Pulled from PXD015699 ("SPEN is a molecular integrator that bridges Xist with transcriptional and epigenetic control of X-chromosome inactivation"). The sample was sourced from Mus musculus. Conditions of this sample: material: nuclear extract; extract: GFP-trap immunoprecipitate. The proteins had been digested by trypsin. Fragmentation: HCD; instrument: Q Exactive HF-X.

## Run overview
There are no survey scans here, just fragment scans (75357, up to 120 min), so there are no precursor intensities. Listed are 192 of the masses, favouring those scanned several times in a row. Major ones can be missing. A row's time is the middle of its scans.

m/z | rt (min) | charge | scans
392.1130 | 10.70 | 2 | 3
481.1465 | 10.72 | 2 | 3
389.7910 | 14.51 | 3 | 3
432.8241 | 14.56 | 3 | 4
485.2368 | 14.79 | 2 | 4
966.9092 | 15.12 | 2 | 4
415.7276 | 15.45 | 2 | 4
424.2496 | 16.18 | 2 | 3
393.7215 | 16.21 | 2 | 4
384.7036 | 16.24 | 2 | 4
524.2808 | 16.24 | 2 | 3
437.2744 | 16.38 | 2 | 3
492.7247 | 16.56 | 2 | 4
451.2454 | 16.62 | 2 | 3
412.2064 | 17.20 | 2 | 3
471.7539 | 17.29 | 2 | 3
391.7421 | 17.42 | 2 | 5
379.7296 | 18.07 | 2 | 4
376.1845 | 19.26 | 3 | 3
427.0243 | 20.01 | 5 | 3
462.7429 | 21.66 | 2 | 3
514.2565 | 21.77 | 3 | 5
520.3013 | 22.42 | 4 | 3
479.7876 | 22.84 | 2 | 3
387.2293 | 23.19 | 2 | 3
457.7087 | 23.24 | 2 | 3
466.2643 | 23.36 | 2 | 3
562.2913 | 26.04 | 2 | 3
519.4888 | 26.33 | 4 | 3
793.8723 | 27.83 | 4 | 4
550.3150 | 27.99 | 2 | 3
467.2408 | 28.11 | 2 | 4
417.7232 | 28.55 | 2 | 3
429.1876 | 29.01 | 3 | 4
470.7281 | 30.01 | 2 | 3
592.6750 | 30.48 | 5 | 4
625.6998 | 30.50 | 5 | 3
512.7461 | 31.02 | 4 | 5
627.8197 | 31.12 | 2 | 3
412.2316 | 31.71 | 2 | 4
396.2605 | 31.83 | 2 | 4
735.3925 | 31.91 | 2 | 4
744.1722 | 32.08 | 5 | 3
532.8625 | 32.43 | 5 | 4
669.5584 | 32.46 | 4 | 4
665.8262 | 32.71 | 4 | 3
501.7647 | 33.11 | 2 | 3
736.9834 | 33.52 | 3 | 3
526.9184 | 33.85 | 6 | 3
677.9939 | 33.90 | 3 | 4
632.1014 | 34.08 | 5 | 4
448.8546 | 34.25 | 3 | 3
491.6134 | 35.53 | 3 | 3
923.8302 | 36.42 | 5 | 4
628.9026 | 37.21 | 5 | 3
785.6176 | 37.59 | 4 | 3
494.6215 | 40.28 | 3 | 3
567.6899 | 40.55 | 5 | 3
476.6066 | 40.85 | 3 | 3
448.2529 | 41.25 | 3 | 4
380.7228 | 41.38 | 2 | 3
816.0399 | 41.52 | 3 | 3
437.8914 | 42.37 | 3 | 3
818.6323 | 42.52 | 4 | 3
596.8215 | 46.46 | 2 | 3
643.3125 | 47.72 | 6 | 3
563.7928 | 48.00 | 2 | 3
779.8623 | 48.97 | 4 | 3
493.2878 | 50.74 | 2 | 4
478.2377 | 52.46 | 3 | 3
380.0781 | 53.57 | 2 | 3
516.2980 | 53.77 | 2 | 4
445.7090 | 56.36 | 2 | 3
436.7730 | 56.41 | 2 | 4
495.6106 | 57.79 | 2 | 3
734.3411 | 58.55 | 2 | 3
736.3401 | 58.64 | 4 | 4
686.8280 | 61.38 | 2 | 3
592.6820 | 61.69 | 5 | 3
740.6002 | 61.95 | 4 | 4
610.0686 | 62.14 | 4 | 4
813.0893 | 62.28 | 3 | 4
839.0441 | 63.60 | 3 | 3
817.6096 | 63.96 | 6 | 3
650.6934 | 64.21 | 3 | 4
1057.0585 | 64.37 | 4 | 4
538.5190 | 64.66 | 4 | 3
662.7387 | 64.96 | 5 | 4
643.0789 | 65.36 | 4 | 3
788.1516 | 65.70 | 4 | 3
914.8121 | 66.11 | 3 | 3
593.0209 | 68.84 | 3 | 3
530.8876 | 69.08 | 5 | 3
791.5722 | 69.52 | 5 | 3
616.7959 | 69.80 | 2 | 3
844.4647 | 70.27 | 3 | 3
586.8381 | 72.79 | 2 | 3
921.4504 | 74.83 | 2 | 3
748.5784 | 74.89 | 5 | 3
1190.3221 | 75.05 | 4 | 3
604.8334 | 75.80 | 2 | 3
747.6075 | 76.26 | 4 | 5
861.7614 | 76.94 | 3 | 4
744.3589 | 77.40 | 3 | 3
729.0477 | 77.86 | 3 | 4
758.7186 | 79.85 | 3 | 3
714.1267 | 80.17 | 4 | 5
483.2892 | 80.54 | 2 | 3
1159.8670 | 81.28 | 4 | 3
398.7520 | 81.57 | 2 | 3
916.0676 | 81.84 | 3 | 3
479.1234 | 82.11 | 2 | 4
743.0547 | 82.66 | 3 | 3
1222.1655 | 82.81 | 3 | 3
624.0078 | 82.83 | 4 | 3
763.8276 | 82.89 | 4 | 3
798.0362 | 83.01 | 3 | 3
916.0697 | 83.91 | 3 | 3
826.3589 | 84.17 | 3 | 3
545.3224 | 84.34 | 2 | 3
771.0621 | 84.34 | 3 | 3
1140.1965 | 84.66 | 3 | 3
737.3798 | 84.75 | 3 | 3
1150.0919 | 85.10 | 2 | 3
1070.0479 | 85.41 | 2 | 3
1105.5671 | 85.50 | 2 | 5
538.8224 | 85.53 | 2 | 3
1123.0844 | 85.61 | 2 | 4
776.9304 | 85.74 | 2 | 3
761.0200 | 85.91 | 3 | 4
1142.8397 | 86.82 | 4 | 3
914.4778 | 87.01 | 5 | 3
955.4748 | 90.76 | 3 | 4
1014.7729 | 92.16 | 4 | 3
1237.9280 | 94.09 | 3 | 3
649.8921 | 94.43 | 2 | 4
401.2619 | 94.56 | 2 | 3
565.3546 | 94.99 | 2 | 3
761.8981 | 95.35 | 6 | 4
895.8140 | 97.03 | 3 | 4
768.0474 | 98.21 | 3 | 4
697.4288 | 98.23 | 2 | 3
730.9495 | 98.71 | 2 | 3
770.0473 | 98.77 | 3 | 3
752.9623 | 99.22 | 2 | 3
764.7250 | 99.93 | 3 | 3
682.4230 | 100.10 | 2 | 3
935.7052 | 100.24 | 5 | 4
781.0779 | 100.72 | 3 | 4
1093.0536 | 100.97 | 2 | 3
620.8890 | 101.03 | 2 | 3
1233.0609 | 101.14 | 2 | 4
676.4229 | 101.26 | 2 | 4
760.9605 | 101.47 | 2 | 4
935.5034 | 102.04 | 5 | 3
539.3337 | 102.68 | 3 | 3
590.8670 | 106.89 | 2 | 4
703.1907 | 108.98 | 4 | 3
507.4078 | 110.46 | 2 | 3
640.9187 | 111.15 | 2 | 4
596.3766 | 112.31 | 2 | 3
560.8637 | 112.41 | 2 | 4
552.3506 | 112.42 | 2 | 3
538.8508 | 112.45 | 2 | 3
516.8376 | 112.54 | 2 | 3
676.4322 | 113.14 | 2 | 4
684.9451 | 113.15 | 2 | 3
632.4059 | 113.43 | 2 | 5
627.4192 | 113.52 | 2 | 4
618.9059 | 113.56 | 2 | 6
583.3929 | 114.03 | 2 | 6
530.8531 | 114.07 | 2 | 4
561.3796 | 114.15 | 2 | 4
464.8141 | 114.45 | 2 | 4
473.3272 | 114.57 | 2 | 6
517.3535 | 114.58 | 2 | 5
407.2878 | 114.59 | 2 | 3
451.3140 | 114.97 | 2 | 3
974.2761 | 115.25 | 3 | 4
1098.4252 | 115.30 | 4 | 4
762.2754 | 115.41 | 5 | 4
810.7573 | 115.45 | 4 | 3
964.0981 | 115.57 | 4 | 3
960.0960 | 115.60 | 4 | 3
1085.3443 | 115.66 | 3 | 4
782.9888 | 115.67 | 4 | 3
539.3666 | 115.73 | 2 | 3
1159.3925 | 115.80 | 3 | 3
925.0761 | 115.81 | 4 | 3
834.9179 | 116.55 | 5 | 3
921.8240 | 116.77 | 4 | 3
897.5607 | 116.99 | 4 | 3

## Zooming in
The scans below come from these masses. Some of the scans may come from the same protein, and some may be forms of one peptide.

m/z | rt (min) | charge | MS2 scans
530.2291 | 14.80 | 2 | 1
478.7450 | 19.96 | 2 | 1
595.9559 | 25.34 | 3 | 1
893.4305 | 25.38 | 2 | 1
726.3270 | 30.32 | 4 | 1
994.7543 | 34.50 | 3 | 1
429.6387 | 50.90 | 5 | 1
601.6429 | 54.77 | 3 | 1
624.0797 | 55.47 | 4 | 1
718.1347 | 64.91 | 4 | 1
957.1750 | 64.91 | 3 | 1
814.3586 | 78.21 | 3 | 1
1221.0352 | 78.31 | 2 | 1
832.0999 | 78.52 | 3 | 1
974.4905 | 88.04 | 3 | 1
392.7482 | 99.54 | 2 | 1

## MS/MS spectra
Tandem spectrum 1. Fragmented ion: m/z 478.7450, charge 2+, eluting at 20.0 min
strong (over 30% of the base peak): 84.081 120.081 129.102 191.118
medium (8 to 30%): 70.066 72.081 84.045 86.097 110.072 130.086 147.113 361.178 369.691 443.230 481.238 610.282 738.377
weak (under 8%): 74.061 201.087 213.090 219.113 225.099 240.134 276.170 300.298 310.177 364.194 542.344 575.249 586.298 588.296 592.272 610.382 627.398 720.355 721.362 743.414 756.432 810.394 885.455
Identified fragments: {"147.113": "y(1)", "310.177": "y(2)", "481.238": "y(4)", "610.282": "y(5)", "738.377": "y(6)", "369.691": "y(6)++", "885.455": "y(7)", "443.230": "y(7)++", "219.113": "b(2)", "810.394": "b(7)", "129.102": "y(1)-H2O", "130.086": "y(1)-NH3", "592.272": "y(5)-H2O", "720.355": "y(6)-H2O", "721.362": "y(6)-NH3", "361.178": "y(6)-NH3++", "191.118": "a(2)", "276.170": "FK internal", "84.045": "imm. E-H2O", "84.081": "imm. K-NH3", "120.081": "imm. F"}
Interpretation: AFKEGNYK 0.99
Protein: DnaJ homolog subfamily C member 7 (Dnajc7, Q9QYI3)

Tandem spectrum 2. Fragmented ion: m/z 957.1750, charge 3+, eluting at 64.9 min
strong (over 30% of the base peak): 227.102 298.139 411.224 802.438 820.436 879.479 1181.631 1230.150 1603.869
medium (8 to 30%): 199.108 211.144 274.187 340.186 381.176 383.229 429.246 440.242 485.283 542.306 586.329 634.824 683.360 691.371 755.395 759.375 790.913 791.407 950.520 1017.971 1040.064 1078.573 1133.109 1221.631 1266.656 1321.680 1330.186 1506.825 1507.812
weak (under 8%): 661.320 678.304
Identified fragments: {"683.360": "y(6)", "879.479": "y(8)", "440.242": "y(8)++", "950.520": "y(9)", "1078.573": "y(10)", "1506.825": "y(14)", "1603.869": "y(15)", "802.438": "y(15)++", "1040.064": "y(19)++", "1133.109": "y(21)++", "1181.631": "y(22)++", "1230.150": "y(23)++", "1330.186": "y(25)++", "211.144": "b(2)", "340.186": "b(3)", "411.224": "b(4)", "1266.656": "b(12)", "1221.631": "y(23)-NH3++", "1321.680": "y(25)-NH3++", "383.229": "a(4)", "199.108": "PE-CO internal", "227.102": "PE internal", "298.139": "PEA internal", "381.176": "PPGE internal", "429.246": "PFAI internal"}
Interpretation: IPEAPPGEPLQHPPFAIQAPVGISNHR 0.90
Protein: Chromatin remodeling regulator CECR2 (Cecr2, E9Q2Z1)

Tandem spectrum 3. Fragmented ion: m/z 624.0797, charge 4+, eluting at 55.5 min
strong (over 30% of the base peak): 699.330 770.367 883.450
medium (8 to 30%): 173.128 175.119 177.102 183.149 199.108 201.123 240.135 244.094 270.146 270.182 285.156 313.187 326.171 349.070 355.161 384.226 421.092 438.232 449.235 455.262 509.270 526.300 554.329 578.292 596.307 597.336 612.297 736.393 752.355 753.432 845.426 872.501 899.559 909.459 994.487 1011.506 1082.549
Identified fragments: {"199.108": "b(2)", "270.146": "b(3)", "438.232": "b(5)", "509.270": "b(6)", "596.307": "b(7)", "578.292": "b(7)-H2O"}
Interpretation: TPAPAASPEQLPPHKTPTLPLDQS 0.60; else anything else 0.40
Protein: Chromatin remodeling regulator CECR2 (Cecr2, E9Q2Z1), if the peptide is right

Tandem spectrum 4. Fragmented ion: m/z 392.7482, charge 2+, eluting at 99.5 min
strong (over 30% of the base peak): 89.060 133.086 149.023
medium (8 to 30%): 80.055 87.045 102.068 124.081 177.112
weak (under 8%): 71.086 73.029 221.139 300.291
Identified fragments: nothing assigned
Interpretation: not identified

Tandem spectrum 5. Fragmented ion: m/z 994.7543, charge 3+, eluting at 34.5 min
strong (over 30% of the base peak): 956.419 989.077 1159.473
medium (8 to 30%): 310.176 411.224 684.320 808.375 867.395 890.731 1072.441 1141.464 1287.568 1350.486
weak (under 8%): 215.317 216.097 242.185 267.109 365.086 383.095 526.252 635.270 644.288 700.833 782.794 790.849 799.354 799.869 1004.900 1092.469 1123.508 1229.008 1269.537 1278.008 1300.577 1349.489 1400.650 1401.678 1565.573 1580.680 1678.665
Identified fragments: {"310.176": "y(2)", "411.224": "y(3)", "526.252": "y(4)", "684.320": "y(6)", "799.354": "y(7)", "1072.441": "y(10)", "1159.473": "y(11)", "1287.568": "y(12)", "644.288": "y(12)++", "1400.650": "y(13)", "700.833": "y(13)++", "808.375": "y(15)++", "1123.508": "y(20)++", "1300.577": "y(23)++", "867.395": "y(23)+++", "216.097": "b(2)", "383.095": "b(3)", "1092.469": "b(19)++", "1229.008": "b(22)++", "1141.464": "y(11)-H2O", "799.869": "y(15)-NH3++", "365.086": "b(3)-H2O", "1269.537": "b(11)-H3PO4", "1349.489": "b(11)-H2O", "1350.486": "b(11)-NH3", "635.270": "b(11)-H3PO4++", "1565.573": "b(13)-NH3", "782.794": "b(13)-H2O++", "1678.665": "b(14)-NH3", "1004.900": "b(17)-NH3++", "1278.008": "b(23)-NH3++", "989.077": "precursor-NH3+++", "242.185": "LK internal"}
Interpretation: QSS[Phospho]PQERETEDSQLKSDASDSADTYK 0.98
Protein: Chromatin remodeling regulator CECR2 (Cecr2, E9Q2Z1)

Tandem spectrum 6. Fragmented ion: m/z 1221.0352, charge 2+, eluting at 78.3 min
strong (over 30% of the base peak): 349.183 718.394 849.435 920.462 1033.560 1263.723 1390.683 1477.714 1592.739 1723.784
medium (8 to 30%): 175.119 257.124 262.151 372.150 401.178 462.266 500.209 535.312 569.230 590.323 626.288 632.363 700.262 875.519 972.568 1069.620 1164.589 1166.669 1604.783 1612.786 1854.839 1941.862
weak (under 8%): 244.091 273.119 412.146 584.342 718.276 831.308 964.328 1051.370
Identified fragments: {"175.119": "y(1)", "262.151": "y(2)", "349.183": "y(3)", "462.266": "y(4)", "590.323": "y(5)", "718.394": "y(6)", "849.435": "y(7)", "920.462": "y(8)", "1033.560": "y(9)", "1164.589": "y(10)", "1390.683": "y(12)", "1477.714": "y(13)", "1592.739": "y(14)", "1723.784": "y(15)", "1854.839": "y(16)", "1941.862": "y(17)", "257.124": "b(3)", "500.209": "b(6)", "718.276": "b(8)", "1051.370": "b(11)", "569.230": "b(7)-H2O", "700.262": "b(8)-H2O", "831.308": "b(9)-H2O", "244.091": "GGE internal", "372.150": "QGGE internal"}
Interpretation: GAQGGESMMDSPEMIAMQQLSSR 0.99
Protein: Chromatin remodeling regulator CECR2 (Cecr2, E9Q2Z1)

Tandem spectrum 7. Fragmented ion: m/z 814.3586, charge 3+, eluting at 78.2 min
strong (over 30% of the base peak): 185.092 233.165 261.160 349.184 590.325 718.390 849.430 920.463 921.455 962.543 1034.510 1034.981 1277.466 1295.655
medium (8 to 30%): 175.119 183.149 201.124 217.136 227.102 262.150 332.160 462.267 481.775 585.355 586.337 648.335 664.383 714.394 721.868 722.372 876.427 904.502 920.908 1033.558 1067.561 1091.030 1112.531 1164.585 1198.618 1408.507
The same neutral mass as scan 6, in a different charge state and at about the same time. The peaks in common include scan 6's y(3), y(4), y(5), y(6), y(7), y(8), y(9) and y(10).
Identified fragments: {"175.119": "y(1)", "262.150": "y(2)", "349.184": "y(3)", "462.267": "y(4)", "590.325": "y(5)", "718.390": "y(6)", "849.430": "y(7)", "920.463": "y(8)", "1033.558": "y(9)", "1164.585": "y(10)", "1277.466": "b(13)", "1408.507": "b(14)", "332.160": "y(3)-NH3"}
Interpretation: GAQGGESMMDSPEMIAMQQLSSR 0.90
Protein: Chromatin remodeling regulator CECR2 (Cecr2, E9Q2Z1)

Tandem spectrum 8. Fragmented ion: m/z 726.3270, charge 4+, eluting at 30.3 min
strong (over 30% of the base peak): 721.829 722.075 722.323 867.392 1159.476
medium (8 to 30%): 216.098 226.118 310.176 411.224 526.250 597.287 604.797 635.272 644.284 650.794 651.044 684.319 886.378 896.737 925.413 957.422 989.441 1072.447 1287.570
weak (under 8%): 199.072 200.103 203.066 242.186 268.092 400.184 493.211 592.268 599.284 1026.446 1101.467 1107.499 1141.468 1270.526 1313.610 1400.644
Compared with scan 5, the neutral mass is about 79.96 Da lighter. Recurring here: scan 5's y(2), y(3), y(4), y(6), y(10), y(11), y(13) and y(23)+++.
Identified fragments: {"310.176": "y(2)", "411.224": "y(3)", "526.250": "y(4)", "597.287": "y(5)", "684.319": "y(6)", "886.378": "y(8)", "957.422": "y(9)", "1072.447": "y(10)", "1159.476": "y(11)", "1400.644": "y(13)", "867.392": "y(23)+++", "650.794": "y(23)++++", "925.413": "y(25)+++", "216.098": "b(2)", "400.184": "b(4)", "644.284": "b(11)++", "1141.468": "y(11)-H2O", "199.072": "b(2)-NH3", "1026.446": "b(9)-NH3", "1270.526": "b(11)-NH3", "635.272": "b(11)-H2O++", "1101.467": "b(20)-NH3++", "721.829": "precursor-H2O++++", "722.075": "precursor-NH3++++", "203.066": "DS internal", "226.118": "PQ internal", "242.186": "LK internal", "651.044": "y(23)++++ isotope", "722.323": "precursor-NH3++++ isotope"}
Interpretation: QSSPQERETEDSQLKSDASDSADTYK 0.99
Protein: Chromatin remodeling regulator CECR2 (Cecr2, E9Q2Z1)

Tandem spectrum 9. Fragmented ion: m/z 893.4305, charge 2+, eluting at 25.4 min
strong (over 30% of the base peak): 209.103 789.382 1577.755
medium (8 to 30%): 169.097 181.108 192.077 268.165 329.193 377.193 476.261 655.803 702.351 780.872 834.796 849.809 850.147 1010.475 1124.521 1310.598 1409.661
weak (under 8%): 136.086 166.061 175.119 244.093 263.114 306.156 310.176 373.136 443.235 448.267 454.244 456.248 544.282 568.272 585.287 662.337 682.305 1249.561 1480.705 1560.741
Identified fragments: {"175.119": "y(1)", "329.193": "y(3)", "443.235": "y(4)", "544.282": "y(5)", "702.351": "y(7)", "1010.475": "y(10)", "1124.521": "y(11)", "1310.598": "y(12)", "655.803": "y(12)++", "1409.661": "y(13)", "1480.705": "y(14)", "1577.755": "y(15)", "789.382": "y(15)++", "209.103": "b(2)", "306.156": "b(3)", "377.193": "b(4)", "476.261": "b(5)", "662.337": "b(6)", "1560.741": "y(15)-NH3", "780.872": "y(15)-NH3++", "181.108": "a(2)", "448.267": "a(5)", "169.097": "PA internal", "268.165": "PAV internal", "454.244": "PAVW internal"}
Interpretation: AHPAVWNGNHGTTNPGR 0.99
Protein: Chromatin remodeling regulator CECR2 (Cecr2, E9Q2Z1)

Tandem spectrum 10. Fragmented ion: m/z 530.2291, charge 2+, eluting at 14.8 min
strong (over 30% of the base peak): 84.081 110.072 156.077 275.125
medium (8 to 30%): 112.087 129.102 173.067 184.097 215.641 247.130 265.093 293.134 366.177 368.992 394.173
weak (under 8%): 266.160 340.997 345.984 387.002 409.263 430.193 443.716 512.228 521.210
Identified fragments: nothing assigned
Interpretation: no peptide assigned

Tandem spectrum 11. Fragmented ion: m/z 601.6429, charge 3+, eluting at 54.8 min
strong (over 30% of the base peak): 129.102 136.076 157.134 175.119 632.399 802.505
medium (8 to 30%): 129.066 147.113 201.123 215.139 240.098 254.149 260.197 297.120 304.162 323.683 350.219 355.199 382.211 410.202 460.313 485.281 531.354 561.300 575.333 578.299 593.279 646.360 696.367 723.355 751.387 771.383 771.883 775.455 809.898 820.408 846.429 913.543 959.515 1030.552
Identified fragments: {"175.119": "y(1)", "561.300": "y(5)", "846.429": "y(8)", "959.515": "y(9)", "1030.552": "y(10)", "809.898": "y(15)++", "157.134": "a(2)"}
Interpretation: ALEDSEKALGLDGESIR 0.90
Protein: Zinc finger CCCH type containing 7B (Zc3h7b, F8VPP8)

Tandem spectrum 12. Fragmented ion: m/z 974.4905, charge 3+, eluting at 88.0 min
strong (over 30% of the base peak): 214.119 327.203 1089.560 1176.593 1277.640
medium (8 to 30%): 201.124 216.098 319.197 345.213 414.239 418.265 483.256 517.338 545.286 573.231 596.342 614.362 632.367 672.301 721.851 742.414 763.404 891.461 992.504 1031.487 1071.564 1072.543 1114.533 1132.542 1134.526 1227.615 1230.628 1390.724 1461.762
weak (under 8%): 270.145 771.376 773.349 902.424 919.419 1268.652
Identified fragments: {"319.197": "y(3)", "418.265": "y(4)", "517.338": "y(5)", "632.367": "y(6)", "763.404": "y(7)", "891.461": "y(8)", "992.504": "y(9)", "1089.560": "y(10)", "545.286": "y(10)++", "1176.593": "y(11)", "1277.640": "y(12)", "1390.724": "y(13)", "1461.762": "y(14)", "214.119": "b(2)", "327.203": "b(3)", "414.239": "b(4)", "614.362": "b(6)", "742.414": "b(7)", "902.424": "b(9)", "1031.487": "b(10)", "1132.542": "b(11)", "201.124": "y(2)-NH3", "1071.564": "y(10)-H2O", "1072.543": "y(10)-NH3", "483.256": "b(5)-H2O", "596.342": "b(6)-H2O", "1114.533": "b(11)-H2O", "1227.615": "b(12)-H2O", "216.098": "NT internal", "573.231": "PTQMD internal", "672.301": "PTQMDV internal"}
Interpretation: NVLSSLQGCETLNTALTSPTQMDVVTAK 0.99
Protein: Chromatin remodeling regulator CECR2 (Cecr2, E9Q2Z1)

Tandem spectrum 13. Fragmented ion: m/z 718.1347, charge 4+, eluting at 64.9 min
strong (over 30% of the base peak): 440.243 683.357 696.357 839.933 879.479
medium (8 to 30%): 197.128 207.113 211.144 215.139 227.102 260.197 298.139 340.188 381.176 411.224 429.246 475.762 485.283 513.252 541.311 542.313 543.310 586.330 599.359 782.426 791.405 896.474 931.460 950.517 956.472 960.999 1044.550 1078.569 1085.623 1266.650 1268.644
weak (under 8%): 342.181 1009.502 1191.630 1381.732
The same neutral mass as scan 2, at another charge and at about the same time. The peaks in common include that scan's b(3), b(4), b(12), y(6), y(8), y(8)++, y(9) and y(10).
Identified fragments: {"513.252": "y(4)", "683.357": "y(6)", "342.181": "y(6)++", "782.426": "y(7)", "879.479": "y(8)", "440.243": "y(8)++", "950.517": "y(9)", "475.762": "y(9)++", "1078.569": "y(10)", "211.144": "b(2)", "340.188": "b(3)", "411.224": "b(4)", "1266.650": "b(12)", "839.933": "b(16)++", "896.474": "b(17)++", "1044.550": "b(20)++", "197.128": "PV internal", "227.102": "PE internal", "298.139": "PEA internal", "381.176": "PPGE internal", "429.246": "PFAI internal"}
Interpretation: IPEAPPGEPLQHPPFAIQAPVGISNHR 0.90
Protein: Chromatin remodeling regulator CECR2 (Cecr2, E9Q2Z1)

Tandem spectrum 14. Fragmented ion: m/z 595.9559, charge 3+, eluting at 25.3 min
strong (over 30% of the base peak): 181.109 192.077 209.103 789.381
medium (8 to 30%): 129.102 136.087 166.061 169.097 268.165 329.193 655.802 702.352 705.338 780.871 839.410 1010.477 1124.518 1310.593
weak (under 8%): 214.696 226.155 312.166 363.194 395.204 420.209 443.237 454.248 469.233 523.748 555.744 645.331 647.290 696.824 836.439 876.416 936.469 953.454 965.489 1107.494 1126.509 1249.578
Same neutral mass as scan 9, at another charge and at about the same time. Shared peaks include scan 9's y(3), y(4), y(7), y(10), y(11), y(12), y(12)++ and y(15)++.
Identified fragments: {"329.193": "y(3)", "443.237": "y(4)", "645.331": "y(6)", "702.352": "y(7)", "839.410": "y(8)", "420.209": "y(8)++", "953.454": "y(9)", "1010.477": "y(10)", "1124.518": "y(11)", "1310.593": "y(12)", "655.802": "y(12)++", "705.338": "y(13)++", "789.381": "y(15)++", "209.103": "b(2)", "312.166": "y(3)-NH3", "1107.494": "y(11)-NH3", "647.290": "y(12)-NH3++", "696.824": "y(13)-NH3++", "780.871": "y(15)-NH3++", "181.109": "a(2)", "169.097": "PA internal", "268.165": "PAV internal"}
Interpretation: AHPAVWNGNHGTTNPGR 0.99
Protein: Chromatin remodeling regulator CECR2 (Cecr2, E9Q2Z1)

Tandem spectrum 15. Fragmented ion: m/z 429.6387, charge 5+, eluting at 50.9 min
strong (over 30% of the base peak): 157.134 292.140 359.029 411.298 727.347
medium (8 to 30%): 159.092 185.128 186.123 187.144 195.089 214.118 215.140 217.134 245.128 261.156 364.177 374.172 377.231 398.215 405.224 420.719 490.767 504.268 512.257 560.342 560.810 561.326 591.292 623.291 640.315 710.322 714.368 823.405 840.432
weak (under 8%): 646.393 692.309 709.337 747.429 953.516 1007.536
Identified fragments: nothing assigned
Interpretation: not identified

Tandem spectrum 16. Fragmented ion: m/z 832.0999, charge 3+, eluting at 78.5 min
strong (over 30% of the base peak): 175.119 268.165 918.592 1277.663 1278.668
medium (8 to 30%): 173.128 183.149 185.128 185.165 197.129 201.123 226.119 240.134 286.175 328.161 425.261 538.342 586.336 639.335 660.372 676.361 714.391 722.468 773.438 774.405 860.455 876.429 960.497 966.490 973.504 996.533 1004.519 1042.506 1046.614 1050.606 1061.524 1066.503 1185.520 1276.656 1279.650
Identified fragments: {"175.119": "y(1)", "425.261": "y(3)", "538.342": "y(4)", "722.468": "y(6)", "918.592": "y(8)", "996.533": "y(19)++", "268.165": "PVA internal"}
Interpretation: AGSGMVVDAASSNGPFQPVALLHIR 0.90
Protein: Serine/threonine-protein phosphatase 2A 56 kDa regulatory subunit gamma isoform (Ppp2r5c, Q60996)

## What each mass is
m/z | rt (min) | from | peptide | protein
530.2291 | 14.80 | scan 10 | unknown | -
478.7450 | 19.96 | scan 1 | AFKEGNYK | Dnajc7
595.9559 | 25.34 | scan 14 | AHPAVWNGNHGTTNPGR | Cecr2
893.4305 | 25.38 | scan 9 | AHPAVWNGNHGTTNPGR | Cecr2
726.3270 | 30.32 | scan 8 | QSSPQERETEDSQLKSDASDSADTYK | Cecr2
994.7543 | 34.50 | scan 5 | QSS[Phospho]PQERETEDSQLKSDASDSADTYK | Cecr2
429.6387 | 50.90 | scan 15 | unknown | -
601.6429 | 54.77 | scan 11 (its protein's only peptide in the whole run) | ALEDSEKALGLDGESIR | Zc3h7b (rests on one peptide)
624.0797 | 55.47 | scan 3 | TPAPAASPEQLPPHKTPTLPLDQS (uncertain) | Cecr2, if the peptide is right
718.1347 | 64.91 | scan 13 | IPEAPPGEPLQHPPFAIQAPVGISNHR | Cecr2
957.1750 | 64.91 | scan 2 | IPEAPPGEPLQHPPFAIQAPVGISNHR | Cecr2
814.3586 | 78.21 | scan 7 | GAQGGESMMDSPEMIAMQQLSSR | Cecr2
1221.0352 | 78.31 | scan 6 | GAQGGESMMDSPEMIAMQQLSSR | Cecr2
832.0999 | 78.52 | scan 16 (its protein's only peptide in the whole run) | AGSGMVVDAASSNGPFQPVALLHIR | Ppp2r5c (rests on one peptide)
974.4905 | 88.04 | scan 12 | NVLSSLQGCETLNTALTSPTQMDVVTAK | Cecr2
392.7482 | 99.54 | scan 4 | unknown | -

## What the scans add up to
- Scans 2, 5, 6, 7, 8, 9, 12, 13 and 14: 5 peptides of Chromatin remodeling regulator CECR2 (Cecr2, E9Q2Z1). These scans cover residues 653-679, 758-774, 861-883, 981-1006 and 1228-1255 of its 1453 residues. Scan 3 may belong here too.